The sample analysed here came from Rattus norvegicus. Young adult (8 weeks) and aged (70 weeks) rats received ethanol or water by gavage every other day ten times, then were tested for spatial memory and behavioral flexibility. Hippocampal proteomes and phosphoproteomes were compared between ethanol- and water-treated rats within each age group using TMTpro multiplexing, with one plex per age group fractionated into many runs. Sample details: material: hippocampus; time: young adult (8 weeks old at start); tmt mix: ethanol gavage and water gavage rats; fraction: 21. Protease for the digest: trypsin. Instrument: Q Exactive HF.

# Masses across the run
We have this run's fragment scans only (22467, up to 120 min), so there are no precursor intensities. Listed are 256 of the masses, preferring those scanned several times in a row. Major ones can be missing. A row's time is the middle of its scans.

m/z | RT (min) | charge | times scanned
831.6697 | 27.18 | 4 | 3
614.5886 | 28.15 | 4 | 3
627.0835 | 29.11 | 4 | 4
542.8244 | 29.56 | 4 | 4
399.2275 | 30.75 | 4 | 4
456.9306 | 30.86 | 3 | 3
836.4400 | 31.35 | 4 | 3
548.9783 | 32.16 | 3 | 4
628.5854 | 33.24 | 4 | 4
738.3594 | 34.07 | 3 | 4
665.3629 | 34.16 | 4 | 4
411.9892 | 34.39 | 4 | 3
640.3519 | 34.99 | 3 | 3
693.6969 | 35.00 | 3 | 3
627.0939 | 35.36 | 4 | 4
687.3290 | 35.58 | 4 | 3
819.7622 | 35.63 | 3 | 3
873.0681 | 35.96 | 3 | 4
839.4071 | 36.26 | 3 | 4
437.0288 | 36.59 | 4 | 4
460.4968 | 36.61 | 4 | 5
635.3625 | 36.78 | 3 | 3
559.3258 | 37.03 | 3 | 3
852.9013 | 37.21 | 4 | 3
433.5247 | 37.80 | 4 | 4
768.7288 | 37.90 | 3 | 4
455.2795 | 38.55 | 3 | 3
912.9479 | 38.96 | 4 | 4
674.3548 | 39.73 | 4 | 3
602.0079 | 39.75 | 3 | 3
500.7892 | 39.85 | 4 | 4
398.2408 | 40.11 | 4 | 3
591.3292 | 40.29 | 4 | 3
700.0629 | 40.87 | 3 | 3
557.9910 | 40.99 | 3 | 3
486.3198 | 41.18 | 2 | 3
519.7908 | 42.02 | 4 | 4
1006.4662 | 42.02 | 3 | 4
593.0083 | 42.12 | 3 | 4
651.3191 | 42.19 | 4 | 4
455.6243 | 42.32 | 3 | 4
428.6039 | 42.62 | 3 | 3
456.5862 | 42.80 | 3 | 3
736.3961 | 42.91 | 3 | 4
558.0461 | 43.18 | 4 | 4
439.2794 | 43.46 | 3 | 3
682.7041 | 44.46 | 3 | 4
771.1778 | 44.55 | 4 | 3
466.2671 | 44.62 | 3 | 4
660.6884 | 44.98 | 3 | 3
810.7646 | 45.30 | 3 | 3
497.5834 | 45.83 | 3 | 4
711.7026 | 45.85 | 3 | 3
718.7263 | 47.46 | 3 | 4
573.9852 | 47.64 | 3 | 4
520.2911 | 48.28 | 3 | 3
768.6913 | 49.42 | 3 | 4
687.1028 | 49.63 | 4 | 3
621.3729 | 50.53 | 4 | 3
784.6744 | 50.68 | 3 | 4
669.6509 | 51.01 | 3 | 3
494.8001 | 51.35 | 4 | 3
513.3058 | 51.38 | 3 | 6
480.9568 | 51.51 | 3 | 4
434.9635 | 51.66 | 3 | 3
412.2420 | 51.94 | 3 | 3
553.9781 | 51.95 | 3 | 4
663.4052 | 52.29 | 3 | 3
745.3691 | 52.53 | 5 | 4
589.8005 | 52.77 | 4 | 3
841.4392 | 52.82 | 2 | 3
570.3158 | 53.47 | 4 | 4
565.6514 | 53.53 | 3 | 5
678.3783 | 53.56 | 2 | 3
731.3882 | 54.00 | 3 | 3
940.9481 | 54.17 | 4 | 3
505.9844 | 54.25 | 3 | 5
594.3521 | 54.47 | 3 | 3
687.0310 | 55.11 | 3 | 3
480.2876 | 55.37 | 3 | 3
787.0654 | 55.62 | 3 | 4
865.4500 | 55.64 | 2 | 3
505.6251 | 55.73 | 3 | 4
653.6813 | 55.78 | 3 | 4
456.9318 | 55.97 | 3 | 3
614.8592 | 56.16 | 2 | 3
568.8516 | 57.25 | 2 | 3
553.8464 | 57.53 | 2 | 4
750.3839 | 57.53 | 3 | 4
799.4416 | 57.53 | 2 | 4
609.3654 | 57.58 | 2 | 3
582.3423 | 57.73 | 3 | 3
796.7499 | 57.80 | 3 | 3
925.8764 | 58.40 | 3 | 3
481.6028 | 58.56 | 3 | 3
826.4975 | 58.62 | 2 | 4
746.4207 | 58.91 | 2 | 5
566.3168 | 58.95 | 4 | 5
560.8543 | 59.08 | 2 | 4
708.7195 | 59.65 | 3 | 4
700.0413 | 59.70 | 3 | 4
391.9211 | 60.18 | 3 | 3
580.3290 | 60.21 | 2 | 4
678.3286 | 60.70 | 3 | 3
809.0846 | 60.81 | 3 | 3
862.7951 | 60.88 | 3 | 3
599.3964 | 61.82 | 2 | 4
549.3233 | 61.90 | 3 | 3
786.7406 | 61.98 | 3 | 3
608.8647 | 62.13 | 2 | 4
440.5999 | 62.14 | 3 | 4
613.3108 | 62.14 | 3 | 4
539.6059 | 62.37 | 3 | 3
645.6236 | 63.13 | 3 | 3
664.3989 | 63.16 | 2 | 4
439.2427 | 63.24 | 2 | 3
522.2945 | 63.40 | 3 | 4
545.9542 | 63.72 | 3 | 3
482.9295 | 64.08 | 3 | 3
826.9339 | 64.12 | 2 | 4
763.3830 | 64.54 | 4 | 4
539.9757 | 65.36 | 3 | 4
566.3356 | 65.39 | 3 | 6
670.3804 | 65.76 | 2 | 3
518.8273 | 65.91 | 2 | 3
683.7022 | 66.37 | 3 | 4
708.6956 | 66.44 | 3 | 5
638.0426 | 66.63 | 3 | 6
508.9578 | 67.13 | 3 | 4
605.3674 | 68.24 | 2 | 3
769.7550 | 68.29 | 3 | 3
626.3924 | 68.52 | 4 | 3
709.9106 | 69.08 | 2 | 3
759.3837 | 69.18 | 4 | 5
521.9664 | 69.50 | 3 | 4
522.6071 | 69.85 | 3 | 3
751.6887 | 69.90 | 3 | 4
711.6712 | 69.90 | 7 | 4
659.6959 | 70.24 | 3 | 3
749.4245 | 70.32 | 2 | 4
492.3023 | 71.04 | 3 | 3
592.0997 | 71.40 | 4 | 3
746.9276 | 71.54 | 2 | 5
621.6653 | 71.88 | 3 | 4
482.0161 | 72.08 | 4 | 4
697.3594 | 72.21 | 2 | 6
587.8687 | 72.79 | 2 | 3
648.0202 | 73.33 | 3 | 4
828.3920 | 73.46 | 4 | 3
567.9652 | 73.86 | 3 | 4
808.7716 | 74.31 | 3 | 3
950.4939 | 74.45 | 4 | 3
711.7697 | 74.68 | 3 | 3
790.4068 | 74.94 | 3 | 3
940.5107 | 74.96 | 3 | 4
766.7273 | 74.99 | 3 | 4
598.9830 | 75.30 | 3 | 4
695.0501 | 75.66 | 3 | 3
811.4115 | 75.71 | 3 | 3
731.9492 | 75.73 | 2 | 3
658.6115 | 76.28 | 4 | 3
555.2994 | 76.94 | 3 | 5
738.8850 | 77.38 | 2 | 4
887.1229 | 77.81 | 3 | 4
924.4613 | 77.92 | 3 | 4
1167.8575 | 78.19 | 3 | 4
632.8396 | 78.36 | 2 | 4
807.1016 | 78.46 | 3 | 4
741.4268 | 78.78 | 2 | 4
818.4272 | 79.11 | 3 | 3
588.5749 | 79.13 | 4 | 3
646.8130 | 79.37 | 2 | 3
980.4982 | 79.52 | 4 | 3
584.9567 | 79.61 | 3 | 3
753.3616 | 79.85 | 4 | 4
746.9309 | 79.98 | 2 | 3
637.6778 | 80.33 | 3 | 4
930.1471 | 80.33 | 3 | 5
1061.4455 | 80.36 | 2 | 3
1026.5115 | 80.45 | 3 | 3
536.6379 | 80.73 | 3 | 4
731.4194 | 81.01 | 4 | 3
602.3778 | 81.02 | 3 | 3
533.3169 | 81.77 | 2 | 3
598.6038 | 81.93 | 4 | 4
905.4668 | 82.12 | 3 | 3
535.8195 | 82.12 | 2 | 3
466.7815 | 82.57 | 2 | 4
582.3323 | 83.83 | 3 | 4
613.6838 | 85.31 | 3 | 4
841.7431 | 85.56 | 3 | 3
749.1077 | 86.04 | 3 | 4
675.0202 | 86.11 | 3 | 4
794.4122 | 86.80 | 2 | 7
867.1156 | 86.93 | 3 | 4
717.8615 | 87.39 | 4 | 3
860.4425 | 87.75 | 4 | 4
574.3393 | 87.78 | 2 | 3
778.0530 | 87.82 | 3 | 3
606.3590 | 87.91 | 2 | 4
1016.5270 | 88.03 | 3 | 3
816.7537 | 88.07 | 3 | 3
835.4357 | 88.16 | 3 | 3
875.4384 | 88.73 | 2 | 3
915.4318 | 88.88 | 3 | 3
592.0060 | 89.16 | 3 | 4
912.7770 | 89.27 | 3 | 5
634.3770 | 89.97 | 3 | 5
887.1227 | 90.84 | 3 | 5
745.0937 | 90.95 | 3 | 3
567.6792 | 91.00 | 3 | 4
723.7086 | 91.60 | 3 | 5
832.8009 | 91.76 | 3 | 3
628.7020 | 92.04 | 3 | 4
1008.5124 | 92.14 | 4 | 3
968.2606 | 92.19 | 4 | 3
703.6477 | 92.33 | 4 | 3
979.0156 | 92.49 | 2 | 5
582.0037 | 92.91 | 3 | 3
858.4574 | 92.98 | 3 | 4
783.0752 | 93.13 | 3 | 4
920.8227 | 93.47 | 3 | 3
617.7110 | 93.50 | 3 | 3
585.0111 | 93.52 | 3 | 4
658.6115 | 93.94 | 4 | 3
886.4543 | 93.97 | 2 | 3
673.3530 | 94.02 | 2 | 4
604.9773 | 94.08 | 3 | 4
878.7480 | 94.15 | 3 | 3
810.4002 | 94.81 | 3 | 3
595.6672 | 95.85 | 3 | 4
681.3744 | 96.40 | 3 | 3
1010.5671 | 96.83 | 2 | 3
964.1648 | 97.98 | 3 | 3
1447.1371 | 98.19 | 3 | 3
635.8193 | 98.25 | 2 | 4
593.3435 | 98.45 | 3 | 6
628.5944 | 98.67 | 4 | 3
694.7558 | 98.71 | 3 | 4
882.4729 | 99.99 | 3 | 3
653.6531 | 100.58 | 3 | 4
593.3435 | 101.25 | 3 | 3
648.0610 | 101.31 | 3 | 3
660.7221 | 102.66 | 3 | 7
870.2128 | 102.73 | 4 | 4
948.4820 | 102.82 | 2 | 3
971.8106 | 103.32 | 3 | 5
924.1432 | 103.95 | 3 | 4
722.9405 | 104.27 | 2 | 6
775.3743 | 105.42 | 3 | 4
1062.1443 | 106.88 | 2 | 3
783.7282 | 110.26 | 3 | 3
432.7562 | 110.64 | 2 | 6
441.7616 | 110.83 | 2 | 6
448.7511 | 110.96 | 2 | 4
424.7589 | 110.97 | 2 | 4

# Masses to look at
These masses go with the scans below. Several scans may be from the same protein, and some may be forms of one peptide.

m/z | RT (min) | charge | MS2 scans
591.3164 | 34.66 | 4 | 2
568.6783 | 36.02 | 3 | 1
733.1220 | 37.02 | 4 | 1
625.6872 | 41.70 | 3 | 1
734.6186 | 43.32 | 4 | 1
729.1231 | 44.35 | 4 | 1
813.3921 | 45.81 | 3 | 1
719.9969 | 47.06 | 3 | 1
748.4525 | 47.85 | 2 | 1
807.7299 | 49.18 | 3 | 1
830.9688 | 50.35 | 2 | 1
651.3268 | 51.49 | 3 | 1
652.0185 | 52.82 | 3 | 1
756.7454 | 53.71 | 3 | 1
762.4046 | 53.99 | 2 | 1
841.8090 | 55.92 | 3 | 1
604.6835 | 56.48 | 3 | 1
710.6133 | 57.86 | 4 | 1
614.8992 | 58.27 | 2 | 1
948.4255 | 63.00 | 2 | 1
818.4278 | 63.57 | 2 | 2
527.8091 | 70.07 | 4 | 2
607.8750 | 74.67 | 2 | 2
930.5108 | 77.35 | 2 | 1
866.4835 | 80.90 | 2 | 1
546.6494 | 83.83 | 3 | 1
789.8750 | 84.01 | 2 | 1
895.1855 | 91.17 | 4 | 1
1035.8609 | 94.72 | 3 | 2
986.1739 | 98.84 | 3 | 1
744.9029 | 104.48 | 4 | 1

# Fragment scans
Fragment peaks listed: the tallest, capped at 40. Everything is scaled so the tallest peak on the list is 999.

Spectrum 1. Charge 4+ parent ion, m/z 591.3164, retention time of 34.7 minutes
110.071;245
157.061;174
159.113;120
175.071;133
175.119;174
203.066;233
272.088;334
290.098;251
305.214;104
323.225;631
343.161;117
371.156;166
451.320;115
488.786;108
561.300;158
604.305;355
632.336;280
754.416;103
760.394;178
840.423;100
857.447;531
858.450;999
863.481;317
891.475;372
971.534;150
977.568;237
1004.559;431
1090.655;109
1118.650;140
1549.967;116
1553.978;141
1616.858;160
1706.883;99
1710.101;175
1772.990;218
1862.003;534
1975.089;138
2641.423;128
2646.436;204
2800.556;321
Labelled peaks: 175.119 [y(1) +R]; 561.300 [y(5)]; 632.336 [y(6) +A]; 760.394 [y(7) +Q]; 857.447 [y(8) +P]; 840.423 [y(8)-NH3]; 110.071 [imm H]; 305.214 [tag ion]
Candidates, best first:
  [+304.2071]-SDSVLPASHGHLPQAGSLER (fairly high, 90%)
Protein: Misshapen-like kinase 1 (Mink1, F1LP90)

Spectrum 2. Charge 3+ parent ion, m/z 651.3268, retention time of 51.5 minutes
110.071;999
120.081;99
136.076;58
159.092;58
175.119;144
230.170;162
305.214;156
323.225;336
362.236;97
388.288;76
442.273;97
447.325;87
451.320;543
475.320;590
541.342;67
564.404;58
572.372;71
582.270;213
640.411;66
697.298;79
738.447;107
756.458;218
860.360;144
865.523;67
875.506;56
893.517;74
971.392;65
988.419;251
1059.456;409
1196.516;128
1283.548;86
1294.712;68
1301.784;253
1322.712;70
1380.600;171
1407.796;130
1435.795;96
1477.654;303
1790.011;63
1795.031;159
Labelled peaks: 175.119 [y(1) +R]; 582.270 [y(4) +FME]; 697.298 [y(5) +D]; 860.360 [y(6) +Y]; 988.419 [y(7) +Q]; 1059.456 [y(8) +A]; 1196.516 [y(9) +H]; 1283.548 [y(10) +S]; 1380.600 [y(11) +P]; 1477.654 [y(12) +P]; 362.236 [b(1) +[+304.2071]-G]; 475.320 [b(2) +L]; 572.372 [b(3) +P]; 756.458 [b(5) +PS]; 893.517 [b(6) +H]; 971.392 [y(7)-NH3]; 738.447 [b(5)-H2O]; 875.506 [b(6)-H2O]; 447.325 [a(2)]; 865.523 [a(6)]; 110.071 [imm H]; 120.081 [imm F]; 136.076 [imm Y]; 305.214 [tag ion]
Candidates, best first:
  [+304.2071]-GLPPSHAQYDFMER (high, 99%)
Protein: Teneurin-2 (Tenm2, Q9R1K2)

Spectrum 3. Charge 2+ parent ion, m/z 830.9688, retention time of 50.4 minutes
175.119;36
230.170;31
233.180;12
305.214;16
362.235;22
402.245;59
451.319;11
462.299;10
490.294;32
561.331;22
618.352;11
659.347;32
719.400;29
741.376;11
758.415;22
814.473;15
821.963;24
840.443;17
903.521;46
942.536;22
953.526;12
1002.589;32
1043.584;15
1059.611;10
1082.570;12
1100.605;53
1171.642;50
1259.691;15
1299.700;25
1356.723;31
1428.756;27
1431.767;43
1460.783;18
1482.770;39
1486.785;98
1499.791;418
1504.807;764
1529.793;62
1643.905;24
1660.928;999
Labelled peaks: 175.119 [y(1) +R]; 402.245 [y(4) +GGL]; 659.347 [y(7) +GAE]; 758.415 [y(8) +V]; 942.536 [y(10) +LA]; 1043.584 [y(11) +T]; 1100.605 [y(12) +G]; 1171.642 [y(13) +A]; 1299.700 [y(14) +Q]; 362.235 [b(1) +[+304.2071]-G]; 490.294 [b(2) +Q]; 561.331 [b(3) +A]; 618.352 [b(4) +G]; 719.400 [b(5) +T]; 903.521 [b(7) +LA]; 1002.589 [b(8) +V]; 1059.611 [b(9) +G]; 1259.691 [b(11) +AE]; 814.473 [b(6)-H2O]; 462.299 [a(2)]; 821.963 [precursor-H2O(2+)]; 1660.928 [precursor]; 305.214 [tag ion]
Candidates, best first:
  [+304.2071]-GQAGTLAVGAEGGLR (high, 99%)
Protein: Alpha-mannosidase 2C1 (Man2c1, P21139)

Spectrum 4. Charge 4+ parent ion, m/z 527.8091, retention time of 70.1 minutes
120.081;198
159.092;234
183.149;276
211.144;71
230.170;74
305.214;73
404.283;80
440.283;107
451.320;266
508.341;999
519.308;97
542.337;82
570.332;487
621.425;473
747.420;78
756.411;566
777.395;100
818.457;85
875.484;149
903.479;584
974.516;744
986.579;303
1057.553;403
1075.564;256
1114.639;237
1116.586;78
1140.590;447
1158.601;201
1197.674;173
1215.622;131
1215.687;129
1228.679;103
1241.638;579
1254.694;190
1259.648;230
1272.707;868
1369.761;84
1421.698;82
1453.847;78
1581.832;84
Labelled peaks: 451.320 [y(1) +K[+304.2071]]; 508.341 [y(2) +G]; 621.425 [y(3) +I]; 570.332 [b(3) +[+304.2071]-AGH]; 756.411 [b(4) +W]; 903.479 [b(5) +F]; 974.516 [b(6) +A]; 1075.564 [b(7) +T]; 1057.553 [b(7)-H2O]; 1158.601 [b(8)-H2O]; 1259.648 [b(9)-H2O]; 542.337 [a(3)]; 875.484 [a(5)]; 183.149 [internal PI-CO]; 211.144 [internal PI]; 120.081 [imm F]; 159.092 [imm W]; 305.214 [tag ion]
Candidates, best first:
  [+304.2071]-AGHWFATTTPIIGK[+304.2071] (high, 99%)
Protein: Teneurin-2 (Tenm2, Q9R1K2)

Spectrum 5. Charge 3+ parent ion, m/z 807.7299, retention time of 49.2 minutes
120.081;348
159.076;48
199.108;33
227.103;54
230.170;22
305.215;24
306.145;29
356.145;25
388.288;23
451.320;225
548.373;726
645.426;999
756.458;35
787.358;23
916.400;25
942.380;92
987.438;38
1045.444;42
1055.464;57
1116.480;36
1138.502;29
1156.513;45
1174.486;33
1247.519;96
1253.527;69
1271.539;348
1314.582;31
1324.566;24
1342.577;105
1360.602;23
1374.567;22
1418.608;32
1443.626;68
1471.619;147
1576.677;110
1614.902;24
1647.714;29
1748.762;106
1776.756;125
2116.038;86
Labelled peaks: 451.320 [y(1) +K[+304.2071]]; 548.373 [y(2) +P]; 645.426 [y(3) +P]; 2116.038 [y(16)]; 159.076 [b(2) +TG]; 306.145 [b(3) +F]; 1247.519 [b(11)]; 1360.602 [b(12) +L]; 1576.677 [b(14) +TD]; 1647.714 [b(15) +A]; 1776.756 [b(16) +E]; 756.458 [y(4)-H2O]; 1748.762 [a(16)]; 199.108 [internal PE-CO]; 227.103 [internal PE]; 356.145 [internal PEE]; 120.081 [imm F]; 305.215 [tag ion]
Candidates, best first:
  TGFPEEEGREDLTDAEPPK[+304.2071] (high, 99%)
Protein: MIA SH3 domain ER export factor 3 (Mia3, A0ABK0LMS4)

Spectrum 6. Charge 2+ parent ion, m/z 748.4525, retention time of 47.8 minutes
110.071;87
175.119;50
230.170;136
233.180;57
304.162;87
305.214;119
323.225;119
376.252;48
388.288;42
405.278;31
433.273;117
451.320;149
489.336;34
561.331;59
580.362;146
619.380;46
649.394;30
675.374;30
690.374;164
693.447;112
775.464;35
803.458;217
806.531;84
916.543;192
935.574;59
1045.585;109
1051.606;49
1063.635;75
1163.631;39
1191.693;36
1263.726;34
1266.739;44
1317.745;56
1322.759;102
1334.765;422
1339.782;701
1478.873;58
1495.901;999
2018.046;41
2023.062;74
Labelled peaks: 451.320 [y(1) +K[+304.2071]]; 580.362 [y(2) +E]; 693.447 [y(3) +I]; 806.531 [y(4) +L]; 935.574 [y(5) +E]; 1063.635 [y(6) +Q]; 433.273 [b(1) +[+304.2071]-Q]; 561.331 [b(2) +Q]; 690.374 [b(3) +E]; 803.458 [b(4) +L]; 916.543 [b(5) +I]; 1045.585 [b(6) +E]; 405.278 [a(1)]; 775.464 [a(4)]; 1495.901 [precursor]; 305.214 [tag ion]
Candidates, best first:
  [+304.2071]-QQELIEK[+304.2071] (medium, 70%)
  [+304.2071]-QQEILEK[+304.2071] (very low, 15%)
  [+304.2071]-QQELLEK[+304.2071] (very low, 15%)
Mass alone cannot separate the I and L versions.
Protein: NEFA-interacting nuclear protein NIP30 (Psme3ip1, Q6AY90)

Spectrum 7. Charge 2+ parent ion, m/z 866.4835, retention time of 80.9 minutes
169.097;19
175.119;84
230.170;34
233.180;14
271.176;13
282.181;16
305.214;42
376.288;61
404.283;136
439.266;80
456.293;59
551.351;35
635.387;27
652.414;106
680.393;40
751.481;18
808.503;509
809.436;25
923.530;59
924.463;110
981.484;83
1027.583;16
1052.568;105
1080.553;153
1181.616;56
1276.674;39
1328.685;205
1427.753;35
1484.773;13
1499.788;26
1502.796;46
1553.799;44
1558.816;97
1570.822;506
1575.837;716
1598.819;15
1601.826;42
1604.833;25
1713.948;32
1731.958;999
Labelled peaks: 175.119 [y(1) +R]; 456.293 [y(4) +PAL]; 652.414 [y(6) +PV]; 751.481 [y(7) +V]; 808.503 [y(8) +G]; 923.530 [y(9) +D]; 1052.568 [y(10) +E]; 1181.616 [y(11) +E]; 1328.685 [y(12) +F]; 404.283 [b(1) +[+304.2071]-V]; 551.351 [b(2) +F]; 680.393 [b(3) +E]; 809.436 [b(4) +E]; 924.463 [b(5) +D]; 981.484 [b(6) +G]; 1080.553 [b(7) +V]; 1276.674 [b(9) +PV]; 271.176 [y(2)-NH3]; 439.266 [y(4)-NH3]; 635.387 [y(6)-NH3]; 376.288 [a(1)]; 1731.958 [precursor]; 169.097 [internal PA]; 282.181 [internal PAL]; 305.214 [tag ion]
Candidates, best first:
  [+304.2071]-VFEEDGVPVPALR (high, 99%)
Protein: Beta-adducin (Add2, Q05764)

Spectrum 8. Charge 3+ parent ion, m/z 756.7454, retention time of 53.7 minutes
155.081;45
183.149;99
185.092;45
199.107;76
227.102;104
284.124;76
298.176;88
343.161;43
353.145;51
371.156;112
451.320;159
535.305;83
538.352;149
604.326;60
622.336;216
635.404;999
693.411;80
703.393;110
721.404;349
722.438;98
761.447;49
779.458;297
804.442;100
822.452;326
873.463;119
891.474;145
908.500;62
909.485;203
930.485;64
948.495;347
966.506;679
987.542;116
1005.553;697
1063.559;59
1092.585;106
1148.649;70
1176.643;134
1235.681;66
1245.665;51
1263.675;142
Labelled peaks: 451.320 [y(1) +K[+304.2071]]; 538.352 [y(2) +S]; 635.404 [y(3) +P]; 722.438 [y(4) +S]; 779.458 [y(5) +G]; 908.500 [y(6) +E]; 1005.553 [y(7) +P]; 1092.585 [y(8) +S]; 535.305 [b(2) +[+304.2071]-TE]; 622.336 [b(3) +S]; 721.404 [b(4) +V]; 822.452 [b(5) +T]; 909.485 [b(6) +S]; 966.506 [b(7) +G]; 1063.559 [b(8) +P]; 1176.643 [b(9) +L]; 1263.675 [b(10) +S]; 761.447 [y(5)-H2O]; 987.542 [y(7)-H2O]; 604.326 [b(3)-H2O]; 703.393 [b(4)-H2O]; 804.442 [b(5)-H2O]; 891.474 [b(6)-H2O]; 948.495 [b(7)-H2O]; 1245.665 [b(10)-H2O]; 693.411 [a(4)]; 1148.649 [a(9)]; 1235.681 [a(10)]; 155.081 [internal GP]; 185.092 [internal SP]; 199.107 [internal PE-CO]; 227.102 [internal PE]; 284.124 [internal PEG]; 298.176 [internal PLS]; 343.161 [internal TSGP]; 371.156 [internal SPEG]
Candidates, best first:
  [+304.2071]-TESVTSGPLSPEGSPSK[+304.2071] (high, 99%)
Protein: Beta-adducin (Add2, Q05764)

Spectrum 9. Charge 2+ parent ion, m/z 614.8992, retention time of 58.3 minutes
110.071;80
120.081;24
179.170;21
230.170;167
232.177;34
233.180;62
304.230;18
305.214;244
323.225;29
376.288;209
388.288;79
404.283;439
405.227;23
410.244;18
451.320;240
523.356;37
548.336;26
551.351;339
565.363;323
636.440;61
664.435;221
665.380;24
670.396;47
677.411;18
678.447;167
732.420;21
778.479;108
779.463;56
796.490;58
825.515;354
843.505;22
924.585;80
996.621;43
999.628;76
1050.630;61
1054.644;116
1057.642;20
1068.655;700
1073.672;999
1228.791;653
Labelled peaks: none
Candidates, best first: no confident match

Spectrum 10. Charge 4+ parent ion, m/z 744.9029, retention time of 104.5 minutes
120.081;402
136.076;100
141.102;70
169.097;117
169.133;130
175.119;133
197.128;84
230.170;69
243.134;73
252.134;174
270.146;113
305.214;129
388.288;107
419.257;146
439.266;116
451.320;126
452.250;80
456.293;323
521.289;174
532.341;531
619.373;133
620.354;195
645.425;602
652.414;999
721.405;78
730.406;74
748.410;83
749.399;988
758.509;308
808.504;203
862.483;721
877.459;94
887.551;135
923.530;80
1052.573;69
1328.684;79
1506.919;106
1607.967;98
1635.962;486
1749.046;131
Compared with scan 7, this peptide measures about 1244.63 Da heavier. The peaks in common include that scan's y(1), y(4), y(6), y(8), y(9), y(10) and y(12).
Labelled peaks: 175.119 [y(1) +R]; 456.293 [y(4) +PAL]; 652.414 [y(6) +PV]; 808.504 [y(8) +GV]; 923.530 [y(9) +D]; 1052.573 [y(10) +E]; 1328.684 [y(12) +FE]; 521.289 [b(2) +[+304.2071]-SE]; 620.354 [b(3) +V]; 749.399 [b(4) +E]; 862.483 [b(5) +I]; 439.266 [y(4)-NH3]; 721.405 [a(4)]; 141.102 [internal PA-CO]; 169.097 [internal PA]; 169.133 [internal VP-CO]; 197.128 [internal VP]; 243.134 [internal EI]; 252.134 [internal PAT-H2O]; 270.146 [internal PAT]; 120.081 [imm F]; 305.214 [tag ion]
Candidates, best first:
  [+304.2071]-SEVEIPATVTAFVFEEDGVPVPALR (fairly high, 90%)
Protein: Beta-adducin (Add2, Q05764)

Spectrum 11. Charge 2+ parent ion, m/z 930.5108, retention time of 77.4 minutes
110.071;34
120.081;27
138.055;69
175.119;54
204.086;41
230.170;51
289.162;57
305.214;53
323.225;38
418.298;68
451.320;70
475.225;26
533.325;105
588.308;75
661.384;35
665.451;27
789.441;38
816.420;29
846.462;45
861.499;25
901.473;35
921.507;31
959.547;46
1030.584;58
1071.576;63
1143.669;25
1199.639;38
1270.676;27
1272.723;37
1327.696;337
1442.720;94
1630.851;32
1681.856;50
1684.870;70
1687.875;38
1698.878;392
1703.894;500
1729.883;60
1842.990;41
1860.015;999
Labelled peaks: 175.119 [y(1) +R]; 289.162 [y(2) +N]; 475.225 [y(4) +GE]; 588.308 [y(5) +I]; 901.473 [y(8) +ALE]; 1071.576 [y(10) +GL]; 1199.639 [y(11) +Q]; 1270.676 [y(12) +A]; 1327.696 [y(13) +G]; 1442.720 [y(14) +D]; 418.298 [b(1) +[+304.2071]-L]; 533.325 [b(2) +D]; 661.384 [b(4) +GA]; 789.441 [b(5) +Q]; 846.462 [b(6) +G]; 959.547 [b(7) +L]; 1030.584 [b(8) +A]; 1143.669 [b(9) +L]; 921.507 [precursor-H2O(2+)]; 1860.015 [precursor]; 305.214 [tag ion]
Candidates, best first:
  [+304.2071]-LDGAQGLALEIGENR (high, 99%)
Protein: PIH1 domain-containing protein 1 (Pih1d1, Q4V7F5)

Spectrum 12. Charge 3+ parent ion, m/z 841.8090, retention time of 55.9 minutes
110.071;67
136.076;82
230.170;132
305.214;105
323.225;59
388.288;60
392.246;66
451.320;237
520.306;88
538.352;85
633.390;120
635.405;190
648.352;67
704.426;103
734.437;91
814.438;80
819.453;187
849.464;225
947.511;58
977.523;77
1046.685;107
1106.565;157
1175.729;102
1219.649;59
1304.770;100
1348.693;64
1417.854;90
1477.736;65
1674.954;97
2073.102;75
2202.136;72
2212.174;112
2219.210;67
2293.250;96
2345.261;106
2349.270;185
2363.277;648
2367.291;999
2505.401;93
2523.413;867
Labelled peaks: 451.320 [y(1) +K[+304.2071]]; 1046.685 [y(3) +YK[+304.2071]]; 1175.729 [y(4) +E]; 1304.770 [y(5) +E]; 1417.854 [y(6) +L]; 1674.954 [y(8) +QE]; 392.246 [b(1) +[+304.2071]-S]; 520.306 [b(2) +Q]; 633.390 [b(3) +L]; 734.437 [b(4) +T]; 849.464 [b(5) +D]; 977.523 [b(6) +Q]; 1106.565 [b(7) +E]; 1219.649 [b(8) +L]; 1348.693 [b(9) +E]; 1477.736 [b(10) +E]; 2073.102 [b(12) +YK[+304.2071]]; 2523.413 [precursor]; 136.076 [imm Y]; 305.214 [tag ion]
Candidates, best first:
  [+304.2071]-SQLTDQELEEYK[+304.2071]K[+304.2071] (high, 99%)
Protein: Beta-adducin (Add2, Q05764)

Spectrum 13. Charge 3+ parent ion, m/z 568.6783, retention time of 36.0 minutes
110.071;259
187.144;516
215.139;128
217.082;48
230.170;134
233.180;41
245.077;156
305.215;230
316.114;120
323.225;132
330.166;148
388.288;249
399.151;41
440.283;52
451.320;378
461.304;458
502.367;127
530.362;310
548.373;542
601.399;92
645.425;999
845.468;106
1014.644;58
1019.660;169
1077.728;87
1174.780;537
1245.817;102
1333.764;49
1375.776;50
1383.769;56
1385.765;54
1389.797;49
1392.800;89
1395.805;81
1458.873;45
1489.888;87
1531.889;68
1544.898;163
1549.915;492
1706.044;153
Labelled peaks: 451.320 [y(1) +K[+304.2071]]; 548.373 [y(2) +P]; 645.425 [y(3) +P]; 1077.728 [y(4) +K[+304.2071]]; 1174.780 [y(5) +P]; 1245.817 [y(6) +A]; 1489.888 [y(8) +DE]; 215.139 [b(2) +TL]; 330.166 [b(3) +D]; 530.362 [y(2)-H2O]; 187.144 [a(2)]; 217.082 [internal DE-CO]; 245.077 [internal DE]; 316.114 [internal DEA]; 601.399 [internal APK[+304.2071]]; 305.215 [tag ion]
Candidates, best first:
  TLDEAPK[+304.2071]PPK[+304.2071] (high, 99%)
Protein: Misshapen-like kinase 1 (Mink1, F1LP90)

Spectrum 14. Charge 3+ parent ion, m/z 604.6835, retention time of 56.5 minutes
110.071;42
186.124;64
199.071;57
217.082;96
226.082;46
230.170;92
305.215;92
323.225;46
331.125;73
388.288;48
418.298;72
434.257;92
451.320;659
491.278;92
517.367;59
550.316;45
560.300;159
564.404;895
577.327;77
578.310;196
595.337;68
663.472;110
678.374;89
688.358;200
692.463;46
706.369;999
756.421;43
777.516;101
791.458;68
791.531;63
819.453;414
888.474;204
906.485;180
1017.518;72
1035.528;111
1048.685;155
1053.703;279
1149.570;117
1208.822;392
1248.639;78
Labelled peaks: 451.320 [y(1) +K[+304.2071]]; 564.404 [y(2) +L]; 663.472 [y(3) +V]; 777.516 [y(4) +N]; 434.257 [b(1) +[+304.2071]-E]; 491.278 [b(2) +G]; 578.310 [b(3) +S]; 706.369 [b(4) +Q]; 819.453 [b(5) +L]; 906.485 [b(6) +S]; 1035.528 [b(7) +E]; 1149.570 [b(8) +N]; 1248.639 [b(9) +V]; 560.300 [b(3)-H2O]; 688.358 [b(4)-H2O]; 888.474 [b(6)-H2O]; 1017.518 [b(7)-H2O]; 550.316 [a(3)]; 678.374 [a(4)]; 791.458 [a(5)]; 199.071 [internal SE-H2O]; 217.082 [internal SE]; 331.125 [internal SEN]; 305.215 [tag ion]
Candidates, best first:
  [+304.2071]-EGSQLSENVLK[+304.2071] (high, 99%)
Protein: Nuclear receptor coactivator 7 (Ncoa7, F1LWN1)

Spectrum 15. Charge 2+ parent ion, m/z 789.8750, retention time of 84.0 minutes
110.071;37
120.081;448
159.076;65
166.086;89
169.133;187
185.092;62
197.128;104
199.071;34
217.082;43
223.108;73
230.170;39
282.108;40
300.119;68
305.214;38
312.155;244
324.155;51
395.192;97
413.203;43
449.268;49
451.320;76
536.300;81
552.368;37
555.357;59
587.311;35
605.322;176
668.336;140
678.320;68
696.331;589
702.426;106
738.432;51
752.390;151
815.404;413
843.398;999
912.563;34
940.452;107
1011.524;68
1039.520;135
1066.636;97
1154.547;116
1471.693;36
Labelled peaks: 166.086 [y(1) +F]; 223.108 [y(2) +G]; 324.155 [y(3) +T]; 449.268 [b(2) +[+304.2071]-GS]; 536.300 [b(3) +S]; 696.331 [b(4) +C[+57.0215]]; 843.398 [b(5) +F]; 940.452 [b(6) +P]; 1039.520 [b(7) +V]; 1154.547 [b(8) +D]; 678.320 [b(4)-H2O]; 668.336 [a(4)]; 815.404 [a(5)]; 1011.524 [a(7)]; 159.076 [internal TG]; 169.133 [internal PV-CO]; 197.128 [internal PV]; 199.071 [internal DT-H2O]; 217.082 [internal DT]; 312.155 [internal PVD]; 413.203 [internal PVDT]; 120.081 [imm F]; 305.214 [tag ion]
Candidates, best first:
  [+304.2071]-GSSC[+57.0215]FPVDTTGF (high, 99%)
Protein: Beta-adducin (Add2, Q05764)

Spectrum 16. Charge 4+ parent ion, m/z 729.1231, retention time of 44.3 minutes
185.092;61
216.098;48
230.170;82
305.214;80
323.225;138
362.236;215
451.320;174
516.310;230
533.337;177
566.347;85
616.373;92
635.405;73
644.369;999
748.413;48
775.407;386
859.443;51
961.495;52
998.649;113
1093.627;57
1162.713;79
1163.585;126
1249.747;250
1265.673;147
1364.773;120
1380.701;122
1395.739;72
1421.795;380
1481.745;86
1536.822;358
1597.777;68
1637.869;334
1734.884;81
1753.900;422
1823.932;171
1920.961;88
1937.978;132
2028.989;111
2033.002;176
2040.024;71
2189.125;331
Labelled peaks: 451.320 [y(1) +K[+304.2071]]; 566.347 [y(2) +D]; 998.649 [y(3) +K[+304.2071]]; 362.236 [b(1) +[+304.2071]-G]; 516.310 [b(3) +PG]; 644.369 [b(4) +Q]; 775.407 [b(5) +M]; 616.373 [a(4)]; 305.214 [tag ion]
Candidates, best first:
  [+304.2071]-GPGQMTTNADTDGDSYK[+304.2071]DK[+304.2071] (fairly high, 90%)
Protein: Beta-adducin (Add2, Q05764)

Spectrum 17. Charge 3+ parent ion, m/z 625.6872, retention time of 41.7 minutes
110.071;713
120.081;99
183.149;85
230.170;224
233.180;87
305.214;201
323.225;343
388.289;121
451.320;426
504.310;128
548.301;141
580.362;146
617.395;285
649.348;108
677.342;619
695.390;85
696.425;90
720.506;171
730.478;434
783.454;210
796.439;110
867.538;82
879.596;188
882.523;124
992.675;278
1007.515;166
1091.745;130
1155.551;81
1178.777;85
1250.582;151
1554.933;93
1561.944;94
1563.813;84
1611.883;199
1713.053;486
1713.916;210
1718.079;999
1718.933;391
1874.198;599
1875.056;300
Labelled peaks: 451.320 [y(1) +K[+304.2071]]; 580.362 [y(2) +E]; 695.390 [y(3) +N[+0.9840]]; 796.439 [y(4) +T]; 504.310 [b(2) +[+304.2071]-QA]; 617.395 [b(3) +I]; 730.478 [b(4) +L]; 867.538 [b(5) +H]; 1875.056 [precursor]; 110.071 [imm H]; 305.214 [tag ion]
Candidates, best first:
  [+304.2071]-QAILHPDTN[+0.9840]EK[+304.2071] (high, 99%)
Protein: Sideroflexin-5 (Sfxn5, Q8CFD0)

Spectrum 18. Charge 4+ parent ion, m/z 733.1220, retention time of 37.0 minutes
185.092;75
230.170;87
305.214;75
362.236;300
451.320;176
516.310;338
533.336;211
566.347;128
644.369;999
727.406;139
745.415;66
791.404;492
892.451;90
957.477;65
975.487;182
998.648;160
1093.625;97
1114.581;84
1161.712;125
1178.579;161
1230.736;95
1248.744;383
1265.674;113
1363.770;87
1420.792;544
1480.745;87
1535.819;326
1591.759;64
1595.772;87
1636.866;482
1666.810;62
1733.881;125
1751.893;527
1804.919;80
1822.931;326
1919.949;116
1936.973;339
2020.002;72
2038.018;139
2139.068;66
Compared with scan 16, the neutral mass is about 16.00 Da heavier. Recurring here: that scan's b(1), b(3), b(4), y(1), y(2) and y(3). Shifted by that mass: scan 16's b(5) to 791.404.
Labelled peaks: 451.320 [y(1) +K[+304.2071]]; 566.347 [y(2) +D]; 998.648 [y(3) +K[+304.2071]]; 1161.712 [y(4) +Y]; 1248.744 [y(5) +S]; 1363.770 [y(6) +D]; 1420.792 [y(7) +G]; 1535.819 [y(8) +D]; 1636.866 [y(9) +T]; 1751.893 [y(10) +D]; 1822.931 [y(11) +A]; 1936.973 [y(12) +N]; 2038.018 [y(13) +T]; 2139.068 [y(14) +T]; 362.236 [b(1) +[+304.2071]-G]; 516.310 [b(3) +PG]; 644.369 [b(4) +Q]; 791.404 [b(5) +M[+15.9949]]; 892.451 [b(6) +T]; 1178.579 [b(9) +TNA]; 1230.736 [y(5)-H2O]; 1733.881 [y(10)-H2O]; 1804.919 [y(11)-H2O]; 1919.949 [y(12)-NH3]; 2020.002 [y(13)-H2O]; 727.406 [b(5)-CH4SO]; 975.487 [b(7)-H2O]; 1114.581 [b(9)-CH4SO]; 305.214 [tag ion]
Candidates, best first:
  [+304.2071]-GPGQM[+15.9949]TTNADTDGDSYK[+304.2071]DK[+304.2071] (high, 99%)
Protein: Beta-adducin (Add2, Q05764)

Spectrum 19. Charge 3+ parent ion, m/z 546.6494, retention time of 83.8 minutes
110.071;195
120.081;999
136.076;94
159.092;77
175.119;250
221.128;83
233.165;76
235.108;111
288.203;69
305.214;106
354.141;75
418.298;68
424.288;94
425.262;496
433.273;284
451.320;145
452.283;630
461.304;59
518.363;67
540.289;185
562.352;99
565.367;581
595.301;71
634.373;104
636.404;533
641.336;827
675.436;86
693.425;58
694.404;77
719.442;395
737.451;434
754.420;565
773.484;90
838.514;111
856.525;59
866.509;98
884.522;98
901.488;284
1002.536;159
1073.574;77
Labelled peaks: 175.119 [y(1) +R]; 288.203 [y(2) +I]; 425.262 [y(3) +H]; 540.289 [y(4) +D]; 641.336 [y(5) +T]; 754.420 [y(6) +I]; 901.488 [y(7) +F]; 1002.536 [y(8) +T]; 1073.574 [y(9) +A]; 452.283 [b(1) +[+304.2071]-F]; 565.367 [b(2) +I]; 636.404 [b(3) +A]; 737.451 [b(4) +T]; 884.522 [b(5) +F]; 719.442 [b(4)-H2O]; 866.509 [b(5)-H2O]; 424.288 [a(1)]; 856.525 [a(5)]; 354.141 [internal TDH]; 110.071 [imm H]; 120.081 [imm F]; 305.214 [tag ion]
Candidates, best first:
  [+304.2071]-FIATFITDHIR (high, 99%)
Protein: S-formylglutathione hydrolase (Esd, B0BNE5)

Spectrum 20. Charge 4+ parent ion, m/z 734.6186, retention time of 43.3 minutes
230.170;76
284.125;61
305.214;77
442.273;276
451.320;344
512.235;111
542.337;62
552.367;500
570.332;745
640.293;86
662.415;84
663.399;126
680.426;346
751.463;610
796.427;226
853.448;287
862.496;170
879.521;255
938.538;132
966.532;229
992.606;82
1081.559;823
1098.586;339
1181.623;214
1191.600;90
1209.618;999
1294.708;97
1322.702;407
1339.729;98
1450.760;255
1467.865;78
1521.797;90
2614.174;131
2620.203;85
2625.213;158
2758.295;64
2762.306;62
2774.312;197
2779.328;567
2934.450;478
Labelled peaks: 451.320 [y(1) +K[+304.2071]]; 305.214 [tag ion]
Candidates, best first:
  [+304.2071]-GPGQMTTNADTDGDSYK[+304.2071]DK[+304.2071], carrying a sodium ion in place of a proton (+21.982 Da) at an undetermined site (low, 40%)
  other (low, 60%)
Protein: Beta-adducin (Add2, Q05764), if the peptide is right

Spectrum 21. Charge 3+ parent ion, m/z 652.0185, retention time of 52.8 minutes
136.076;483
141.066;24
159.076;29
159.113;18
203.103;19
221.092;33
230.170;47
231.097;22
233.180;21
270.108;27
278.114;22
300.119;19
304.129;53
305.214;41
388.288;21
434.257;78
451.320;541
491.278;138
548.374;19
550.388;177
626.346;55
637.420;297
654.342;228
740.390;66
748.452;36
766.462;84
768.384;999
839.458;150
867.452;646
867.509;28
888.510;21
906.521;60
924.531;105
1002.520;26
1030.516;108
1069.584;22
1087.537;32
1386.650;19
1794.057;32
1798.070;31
Labelled peaks: 451.320 [y(1) +K[+304.2071]]; 550.388 [y(2) +V]; 637.420 [y(3) +S]; 766.462 [y(4) +E]; 867.509 [y(5) +T]; 924.531 [y(6) +G]; 434.257 [b(1) +[+304.2071]-E]; 491.278 [b(2) +G]; 654.342 [b(3) +Y]; 768.384 [b(4) +N]; 867.452 [b(5) +V]; 1030.516 [b(6) +Y]; 1087.537 [b(7) +G]; 748.452 [y(4)-H2O]; 906.521 [y(6)-H2O]; 1069.584 [y(7)-H2O]; 1386.650 [b(10)-H2O]; 626.346 [a(3)]; 740.390 [a(4)]; 839.458 [a(5)]; 1002.520 [a(6)]; 141.066 [internal GT-H2O]; 159.076 [internal GT]; 203.103 [internal TE-CO]; 221.092 [internal GY]; 231.097 [internal TE]; 278.114 [internal YN]; 136.076 [imm Y]; 305.214 [tag ion]
Candidates, best first:
  [+304.2071]-EGYNVYGTESVK[+304.2071] (high, 99%)
Protein: Glutamate receptor 3 (Gria3, P19492)

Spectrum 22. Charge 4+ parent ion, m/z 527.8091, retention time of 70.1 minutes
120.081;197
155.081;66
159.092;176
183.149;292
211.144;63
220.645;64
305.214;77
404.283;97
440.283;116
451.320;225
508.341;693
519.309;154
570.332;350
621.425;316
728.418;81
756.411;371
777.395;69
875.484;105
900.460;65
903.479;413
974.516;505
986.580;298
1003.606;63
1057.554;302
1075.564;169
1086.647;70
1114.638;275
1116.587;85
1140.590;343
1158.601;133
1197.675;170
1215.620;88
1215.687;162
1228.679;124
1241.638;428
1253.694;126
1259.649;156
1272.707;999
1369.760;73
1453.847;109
Same precursor as scan 4 and at about the same time. The peaks in common include that scan's b(3), b(4), b(5), b(6), b(7), y(1), y(2) and y(3).
Labelled peaks: 451.320 [y(1) +K[+304.2071]]; 508.341 [y(2) +G]; 621.425 [y(3) +I]; 570.332 [b(3) +[+304.2071]-AGH]; 756.411 [b(4) +W]; 903.479 [b(5) +F]; 974.516 [b(6) +A]; 1075.564 [b(7) +T]; 1057.554 [b(7)-H2O]; 1158.601 [b(8)-H2O]; 1259.649 [b(9)-H2O]; 728.418 [a(4)]; 875.484 [a(5)]; 183.149 [internal PI-CO]; 211.144 [internal PI]; 120.081 [imm F]; 159.092 [imm W]; 305.214 [tag ion]
Candidates, best first:
  [+304.2071]-AGHWFATTTPIIGK[+304.2071] (high, 99%)
Protein: Teneurin-2 (Tenm2, Q9R1K2)

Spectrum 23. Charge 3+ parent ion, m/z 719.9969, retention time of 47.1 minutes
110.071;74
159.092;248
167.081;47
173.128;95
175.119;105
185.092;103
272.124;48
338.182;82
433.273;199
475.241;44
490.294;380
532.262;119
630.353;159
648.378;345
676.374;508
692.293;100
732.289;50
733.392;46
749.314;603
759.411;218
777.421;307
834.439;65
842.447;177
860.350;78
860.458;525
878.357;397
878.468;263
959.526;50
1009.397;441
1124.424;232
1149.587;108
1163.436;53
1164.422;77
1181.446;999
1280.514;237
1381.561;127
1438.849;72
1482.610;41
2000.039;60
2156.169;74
Labelled peaks: 175.119 [y(1) +R]; 338.182 [y(2) +Y]; 475.241 [y(3) +H]; 532.262 [y(4) +G]; 692.293 [y(5) +C[+57.0215]]; 749.314 [y(6) +G]; 878.357 [y(7) +E]; 1009.397 [y(8) +M]; 1124.424 [y(9) +D]; 1181.446 [y(10) +G]; 1280.514 [y(11) +V]; 1381.561 [y(12) +T]; 1482.610 [y(13) +T]; 433.273 [b(1) +[+304.2071]-Q]; 490.294 [b(2) +G]; 676.374 [b(3) +W]; 777.421 [b(4) +T]; 878.468 [b(5) +T]; 1149.587 [b(8) +VGD]; 732.289 [y(6)-NH3]; 860.350 [y(7)-H2O]; 1163.436 [y(10)-H2O]; 1164.422 [y(10)-NH3]; 759.411 [b(4)-H2O]; 860.458 [b(5)-H2O]; 959.526 [b(6)-H2O]; 648.378 [a(3)]; 272.124 [internal VGD]; 110.071 [imm H]; 159.092 [imm W]
Candidates, best first:
  [+304.2071]-QGWTTVGDMEGC[+57.0215]GHYR (high, 99%)
Protein: Misshapen-like kinase 1 (Mink1, F1LP90)

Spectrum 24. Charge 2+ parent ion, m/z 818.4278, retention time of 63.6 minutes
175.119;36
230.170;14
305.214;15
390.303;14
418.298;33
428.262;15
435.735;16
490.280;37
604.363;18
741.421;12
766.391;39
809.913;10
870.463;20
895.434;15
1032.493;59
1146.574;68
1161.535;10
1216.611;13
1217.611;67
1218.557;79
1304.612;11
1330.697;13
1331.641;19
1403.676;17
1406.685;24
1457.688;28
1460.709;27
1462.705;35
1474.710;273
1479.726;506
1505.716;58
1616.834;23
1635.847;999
Labelled peaks: 175.119 [y(1) +R]; 490.280 [y(4) +ALM]; 766.391 [y(6) +FE]; 895.434 [y(7) +E]; 1032.493 [y(8) +H]; 1161.535 [y(9) +E]; 1218.557 [y(10) +G]; 418.298 [b(1) +[+304.2071]-L]; 604.363 [b(3) +GE]; 741.421 [b(4) +H]; 870.463 [b(5) +E]; 435.735 [b(5)(2+)]; 1146.574 [b(7) +FE]; 1217.611 [b(8) +A]; 1330.697 [b(9) +L]; 390.303 [a(1)]; 809.913 [precursor-NH3(2+)]; 1635.847 [precursor]; 305.214 [tag ion]
Candidates, best first:
  [+304.2071]-LGEHEFEALMR (high, 99%)
Protein: Beta-adducin (Add2, Q05764)

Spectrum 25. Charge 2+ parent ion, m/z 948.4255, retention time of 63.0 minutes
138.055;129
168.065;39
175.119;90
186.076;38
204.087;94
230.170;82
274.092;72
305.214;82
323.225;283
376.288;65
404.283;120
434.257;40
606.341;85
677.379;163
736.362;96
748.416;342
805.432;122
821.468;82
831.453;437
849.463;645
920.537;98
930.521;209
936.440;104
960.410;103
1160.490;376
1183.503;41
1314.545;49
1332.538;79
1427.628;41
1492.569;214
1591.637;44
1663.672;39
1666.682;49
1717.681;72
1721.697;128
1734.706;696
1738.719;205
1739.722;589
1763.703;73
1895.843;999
Labelled peaks: 175.119 [y(1) +R]; 960.410 [y(7)]; 1160.490 [y(9) +AE]; 1332.538 [y(11) +GD]; 1492.569 [y(12) +C[+57.0215]]; 404.283 [b(1) +[+304.2071]-V]; 736.362 [b(4) +C[+57.0215]GD]; 936.440 [b(6) +AE]; 1183.503 [b(8) +C[+57.0215]S]; 1314.545 [b(9) +M]; 1427.628 [b(10) +L]; 376.288 [a(1)]; 1895.843 [precursor]; 305.214 [tag ion]
Candidates, best first:
  [+304.2071]-VC[+57.0215]GDAEC[+57.0215]SMLMYR (high, 99%)
Protein: MIA SH3 domain ER export factor 3 (Mia3, A0ABK0LMS4)

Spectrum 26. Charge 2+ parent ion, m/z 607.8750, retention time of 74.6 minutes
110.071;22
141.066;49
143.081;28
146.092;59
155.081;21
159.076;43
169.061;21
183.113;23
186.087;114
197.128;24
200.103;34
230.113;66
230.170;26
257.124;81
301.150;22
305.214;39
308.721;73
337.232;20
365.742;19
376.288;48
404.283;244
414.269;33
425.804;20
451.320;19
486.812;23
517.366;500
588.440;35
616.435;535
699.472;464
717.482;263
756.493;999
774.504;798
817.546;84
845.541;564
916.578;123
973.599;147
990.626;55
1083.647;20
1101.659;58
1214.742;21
Labelled peaks: 517.366 [b(2) +[+304.2071]-LV]; 616.435 [b(3) +V]; 1083.647 [b(8)]; 588.440 [a(3)]; 1214.742 [precursor]; 305.214 [tag ion]
Candidates, best first:
  [+304.2071]-LVVGGPQQL (very low, 30%)
  other (medium, 70%)
Protein: PIH1 domain-containing protein 1 (Pih1d1, Q4V7F5), if the peptide is right

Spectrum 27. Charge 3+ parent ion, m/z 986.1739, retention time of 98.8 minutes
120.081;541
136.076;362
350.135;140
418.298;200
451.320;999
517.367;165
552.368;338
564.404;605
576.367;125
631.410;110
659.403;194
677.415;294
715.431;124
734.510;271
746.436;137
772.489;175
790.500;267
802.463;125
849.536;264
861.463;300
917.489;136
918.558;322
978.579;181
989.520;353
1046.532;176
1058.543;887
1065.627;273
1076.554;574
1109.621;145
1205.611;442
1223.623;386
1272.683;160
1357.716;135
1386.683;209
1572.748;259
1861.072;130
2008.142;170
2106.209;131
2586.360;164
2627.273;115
Labelled peaks: none
Candidates, best first: no confident match

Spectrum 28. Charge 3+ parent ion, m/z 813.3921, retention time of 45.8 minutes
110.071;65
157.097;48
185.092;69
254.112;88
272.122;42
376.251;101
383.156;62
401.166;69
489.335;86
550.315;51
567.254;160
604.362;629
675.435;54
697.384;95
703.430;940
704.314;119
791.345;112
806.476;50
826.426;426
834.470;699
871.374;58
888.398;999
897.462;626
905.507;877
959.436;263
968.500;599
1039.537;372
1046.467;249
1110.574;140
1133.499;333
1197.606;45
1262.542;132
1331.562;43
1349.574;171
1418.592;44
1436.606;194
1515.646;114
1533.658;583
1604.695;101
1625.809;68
Labelled peaks: 567.254 [y(5)]; 704.314 [y(6) +H]; 791.345 [y(7) +S]; 888.398 [y(8) +P]; 959.436 [y(9) +A]; 1046.467 [y(10) +S]; 1133.499 [y(11) +S]; 1262.542 [y(12) +E]; 1349.574 [y(13) +S]; 1436.606 [y(14) +S]; 1533.658 [y(15) +P]; 1604.695 [y(16) +A]; 376.251 [b(1) +[+304.2071]-A]; 489.335 [b(2) +I]; 604.362 [b(3) +D]; 703.430 [b(4) +V]; 834.470 [b(5) +M]; 905.507 [b(6) +A]; 871.374 [y(8)-NH3]; 1331.562 [y(13)-H2O]; 1418.592 [y(14)-H2O]; 1515.646 [y(15)-H2O]; 675.435 [a(4)]; 806.476 [a(5)]; 157.097 [internal PS-CO]; 185.092 [internal PS]; 254.112 [internal PSS-H2O]; 272.122 [internal PSS]; 401.166 [internal PSSE]; 110.071 [imm H]
Candidates, best first:
  [+304.2071]-AIDVMAPSSESSAPSHSMSSR (high, 99%)
Protein: DLG associated protein 4 (Dlgap4, A0A8I6ACV4)

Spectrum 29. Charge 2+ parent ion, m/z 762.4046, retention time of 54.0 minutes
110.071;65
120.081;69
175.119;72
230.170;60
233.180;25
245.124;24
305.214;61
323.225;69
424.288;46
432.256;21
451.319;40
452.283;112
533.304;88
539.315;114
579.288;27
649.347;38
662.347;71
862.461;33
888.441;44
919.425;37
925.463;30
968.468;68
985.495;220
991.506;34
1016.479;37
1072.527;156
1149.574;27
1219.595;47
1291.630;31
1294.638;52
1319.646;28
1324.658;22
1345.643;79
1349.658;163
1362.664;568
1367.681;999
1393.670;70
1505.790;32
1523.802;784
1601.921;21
Labelled peaks: 175.119 [y(1) +R]; 432.256 [y(4) +GLS]; 533.304 [y(5) +T]; 662.347 [y(6) +E]; 888.441 [y(8) +PE]; 985.495 [y(9) +P]; 1072.527 [y(10) +S]; 452.283 [b(1) +[+304.2071]-F]; 539.315 [b(2) +S]; 862.461 [b(5) +PPE]; 991.506 [b(6) +E]; 1149.574 [b(8) +TG]; 245.124 [y(2)-NH3]; 968.468 [y(9)-NH3]; 424.288 [a(1)]; 1523.802 [precursor]; 120.081 [imm F]; 305.214 [tag ion]
Candidates, best first:
  [+304.2071]-FSPPEETGLSR (high, 99%)
Protein: MIA SH3 domain ER export factor 3 (Mia3, A0ABK0LMS4)

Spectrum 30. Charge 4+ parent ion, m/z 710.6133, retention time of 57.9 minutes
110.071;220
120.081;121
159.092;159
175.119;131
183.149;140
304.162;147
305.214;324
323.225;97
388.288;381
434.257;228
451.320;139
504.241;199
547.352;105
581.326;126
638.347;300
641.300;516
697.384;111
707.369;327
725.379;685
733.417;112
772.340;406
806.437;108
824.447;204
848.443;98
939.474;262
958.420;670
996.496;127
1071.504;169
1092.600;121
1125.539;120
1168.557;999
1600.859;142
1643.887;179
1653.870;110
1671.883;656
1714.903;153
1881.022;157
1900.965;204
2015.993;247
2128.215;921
Labelled peaks: 175.119 [y(1) +R]; 304.162 [y(2) +E]; 504.241 [y(4) +AE]; 641.300 [y(5) +H]; 772.340 [y(6) +M]; 958.420 [y(7) +W]; 1071.504 [y(8) +I]; 1168.557 [y(9) +P]; 1600.859 [y(10) +K[+304.2071]]; 1714.903 [y(11) +N]; 1900.965 [y(13) +GE]; 2015.993 [y(14) +N[+0.9840]]; 434.257 [b(1) +[+304.2071]-E]; 581.326 [b(2) +F]; 638.347 [b(3) +G]; 725.379 [b(4) +S]; 824.447 [b(5) +V]; 939.474 [b(6) +N[+0.9840]]; 996.496 [b(7) +G]; 1125.539 [b(8) +E]; 1671.883 [b(10) +NK[+304.2071]]; 707.369 [b(4)-H2O]; 806.437 [b(5)-H2O]; 1653.870 [b(10)-H2O]; 697.384 [a(4)]; 1643.887 [a(10)]; 547.352 [internal NK[+304.2071]]; 733.417 [internal GENK[+304.2071]]; 110.071 [imm H]; 120.081 [imm F]; 159.092 [imm W]; 305.214 [tag ion]
Candidates, best first:
  [+304.2071]-EFGSVN[+0.9840]GENK[+304.2071]PIWMHAEER (high, 99%)
Protein: Kinesin light chain (Klc2, A0A8I5Y868)

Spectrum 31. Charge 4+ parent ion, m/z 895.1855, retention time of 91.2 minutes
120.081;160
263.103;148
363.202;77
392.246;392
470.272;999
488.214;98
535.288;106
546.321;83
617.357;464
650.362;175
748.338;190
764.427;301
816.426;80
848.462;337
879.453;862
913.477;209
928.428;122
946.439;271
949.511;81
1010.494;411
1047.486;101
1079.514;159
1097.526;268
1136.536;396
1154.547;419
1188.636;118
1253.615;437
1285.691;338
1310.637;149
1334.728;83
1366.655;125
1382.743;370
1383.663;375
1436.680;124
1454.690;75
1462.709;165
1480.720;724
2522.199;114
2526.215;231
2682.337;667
Labelled peaks: 470.272 [y(4)]; 748.338 [y(6) +PT[+79.9663]]; 946.439 [y(8) +PT]; 1047.486 [y(9) +T]; 1383.663 [y(13)]; 1480.720 [y(14) +P]; 392.246 [b(1) +[+304.2071]-S]; 546.321 [b(3) +PG]; 617.357 [b(4) +A]; 764.427 [b(5) +F]; 879.453 [b(6) +D]; 1010.494 [b(7) +M]; 1097.526 [b(8) +S]; 1154.547 [b(9) +G]; 1253.615 [b(10) +V]; 1310.637 [b(11) +G]; 1454.690 [b(13) +GS]; 650.362 [y(6)-H3PO4]; 848.462 [y(8)-H3PO4]; 928.428 [y(8)-H2O]; 949.511 [y(9)-H3PO4]; 1188.636 [y(12)-H3PO4]; 1285.691 [y(13)-H3PO4]; 1382.743 [y(14)-H3PO4]; 1462.709 [y(14)-H2O]; 1079.514 [b(8)-H2O]; 1136.536 [b(9)-H2O]; 1436.680 [b(13)-H2O]; 263.103 [internal FD]; 363.202 [internal PPPA]; 488.214 [internal PGAFD]; 535.288 [internal PPPAAT]; 120.081 [imm F]
Candidates, best first:
  [+304.2071]-SPGAFDMSGVGGSLAESVGSPPPAATPTPT[+79.9663]PPTR (fairly high, 95%)
Protein: Epsin-1 (Epn1, O88339)

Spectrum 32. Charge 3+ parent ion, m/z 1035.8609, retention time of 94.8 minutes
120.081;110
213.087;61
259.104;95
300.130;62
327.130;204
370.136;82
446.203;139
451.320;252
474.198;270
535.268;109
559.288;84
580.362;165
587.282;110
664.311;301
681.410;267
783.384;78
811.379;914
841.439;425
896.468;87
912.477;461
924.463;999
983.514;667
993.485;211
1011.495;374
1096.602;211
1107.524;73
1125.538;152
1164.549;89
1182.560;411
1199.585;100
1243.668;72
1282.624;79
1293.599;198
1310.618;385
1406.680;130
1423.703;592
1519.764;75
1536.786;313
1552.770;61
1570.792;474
Labelled peaks: 451.320 [y(1) +K[+304.2071]]; 580.362 [y(2) +E]; 681.410 [y(3) +T]; 841.439 [y(4) +C[+57.0215]]; 912.477 [y(5) +A]; 983.514 [y(6) +A]; 1096.602 [y(7) +I]; 1243.668 [y(8) +F]; 535.268 [b(2) +[+304.2071]-DD]; 664.311 [b(3) +E]; 811.379 [b(4) +F]; 924.463 [b(5) +L]; 1011.495 [b(6) +S]; 1125.538 [b(7) +N]; 1182.560 [b(8) +G]; 1310.618 [b(9) +Q]; 1423.703 [b(10) +L]; 1536.786 [b(11) +L]; 1552.770 [y(11)-NH3]; 993.485 [b(6)-H2O]; 1107.524 [b(7)-H2O]; 1164.549 [b(8)-H2O]; 1293.599 [b(9)-NH3]; 1406.680 [b(10)-NH3]; 1519.764 [b(11)-NH3]; 783.384 [a(4)]; 896.468 [a(5)]; 1282.624 [a(9)]; 213.087 [internal PD]; 259.104 [internal SNG]; 300.130 [internal NGQ]; 327.130 [internal PDN]; 474.198 [internal PDNF]; 587.282 [internal PDNFI]; 120.081 [imm F]
Candidates, best first:
  [+304.2071]-DDEFLSNGQLLPDNFIAAC[+57.0215]TEK[+304.2071] (high, 99%)
Protein: S-formylglutathione hydrolase (Esd, B0BNE5)

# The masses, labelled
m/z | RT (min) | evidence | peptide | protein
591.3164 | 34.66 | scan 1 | [+304.2071]-SDSVLPASHGHLPQAGSLER | Mink1
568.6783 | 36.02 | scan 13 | TLDEAPK[+304.2071]PPK[+304.2071] | Mink1
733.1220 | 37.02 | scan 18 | [+304.2071]-GPGQM[+15.9949]TTNADTDGDSYK[+304.2071]DK[+304.2071] | Add2
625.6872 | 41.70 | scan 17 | [+304.2071]-QAILHPDTN[+0.9840]EK[+304.2071] | Sfxn5
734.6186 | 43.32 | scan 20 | [+304.2071]-GPGQMTTNADTDGDSYK[+304.2071]DK[+304.2071] plus a sodium ion in place of a proton (+21.982 Da), site not determined (only a guess) | Add2, if the peptide is right
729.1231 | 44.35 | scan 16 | [+304.2071]-GPGQMTTNADTDGDSYK[+304.2071]DK[+304.2071] | Add2
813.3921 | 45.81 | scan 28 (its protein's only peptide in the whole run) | [+304.2071]-AIDVMAPSSESSAPSHSMSSR | Dlgap4 (rests on one peptide)
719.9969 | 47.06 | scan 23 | [+304.2071]-QGWTTVGDMEGC[+57.0215]GHYR | Mink1
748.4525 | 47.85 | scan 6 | [+304.2071]-QQELIEK[+304.2071] (I or L uncertain) | Psme3ip1
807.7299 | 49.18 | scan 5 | TGFPEEEGREDLTDAEPPK[+304.2071] | Mia3
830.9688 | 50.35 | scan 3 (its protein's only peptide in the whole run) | [+304.2071]-GQAGTLAVGAEGGLR | Man2c1 (rests on one peptide)
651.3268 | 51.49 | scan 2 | [+304.2071]-GLPPSHAQYDFMER | Tenm2
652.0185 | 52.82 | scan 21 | [+304.2071]-EGYNVYGTESVK[+304.2071] | Gria3
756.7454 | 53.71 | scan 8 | [+304.2071]-TESVTSGPLSPEGSPSK[+304.2071] | Add2
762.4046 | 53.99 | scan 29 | [+304.2071]-FSPPEETGLSR | Mia3
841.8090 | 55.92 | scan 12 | [+304.2071]-SQLTDQELEEYK[+304.2071]K[+304.2071] | Add2
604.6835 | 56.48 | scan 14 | [+304.2071]-EGSQLSENVLK[+304.2071] | Ncoa7
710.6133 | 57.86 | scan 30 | [+304.2071]-EFGSVN[+0.9840]GENK[+304.2071]PIWMHAEER | Klc2
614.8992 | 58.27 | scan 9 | unassigned | -
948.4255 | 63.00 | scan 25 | [+304.2071]-VC[+57.0215]GDAEC[+57.0215]SMLMYR | Mia3
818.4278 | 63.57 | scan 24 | [+304.2071]-LGEHEFEALMR | Add2
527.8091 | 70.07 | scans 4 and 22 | [+304.2071]-AGHWFATTTPIIGK[+304.2071] | Tenm2
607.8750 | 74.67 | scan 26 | [+304.2071]-LVVGGPQQL (only a guess) | Pih1d1, if the peptide is right
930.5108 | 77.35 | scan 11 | [+304.2071]-LDGAQGLALEIGENR | Pih1d1
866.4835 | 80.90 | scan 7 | [+304.2071]-VFEEDGVPVPALR | Add2
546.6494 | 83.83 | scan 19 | [+304.2071]-FIATFITDHIR | Esd
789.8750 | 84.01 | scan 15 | [+304.2071]-GSSC[+57.0215]FPVDTTGF | Add2
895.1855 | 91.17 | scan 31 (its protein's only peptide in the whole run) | [+304.2071]-SPGAFDMSGVGGSLAESVGSPPPAATPTPT[+79.9663]PPTR | Epn1 (rests on one peptide)
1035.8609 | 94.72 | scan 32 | [+304.2071]-DDEFLSNGQLLPDNFIAAC[+57.0215]TEK[+304.2071] | Esd
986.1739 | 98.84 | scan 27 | unassigned | -
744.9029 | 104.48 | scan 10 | [+304.2071]-SEVEIPATVTAFVFEEDGVPVPALR | Add2

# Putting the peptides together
- Scans 1, 13 and 23: 3 peptides of Misshapen-like kinase 1 (Mink1, F1LP90). These scans cover residues 749-768, 813-822 and 1109-1124 of its 1336 residues.
- Scans 2, 4 and 22: 2 peptides of Teneurin-2 (Tenm2, Q9R1K2). These scans cover residues 498-511 and 2557-2570 of its 2774 residues.
- Scans 5, 25 and 29: 3 peptides of MIA SH3 domain ER export factor 3 (Mia3, A0ABK0LMS4). These scans cover residues 37-49, 613-623 and 656-674 of its 1968 residues.
- Scans 7, 8, 10, 12, 15, 16, 18 and 24: 7 peptides of Beta-adducin (Add2, Q05764). These scans cover residues 198-209, 360-370, 396-420, 558-570 and 664-699 of its 725 residues. Scan 20 may belong here too.
- Scans 19 and 32: 2 peptides of S-formylglutathione hydrolase (Esd, B0BNE5). These scans cover residues 225-246 and 264-274 of its 282 residues.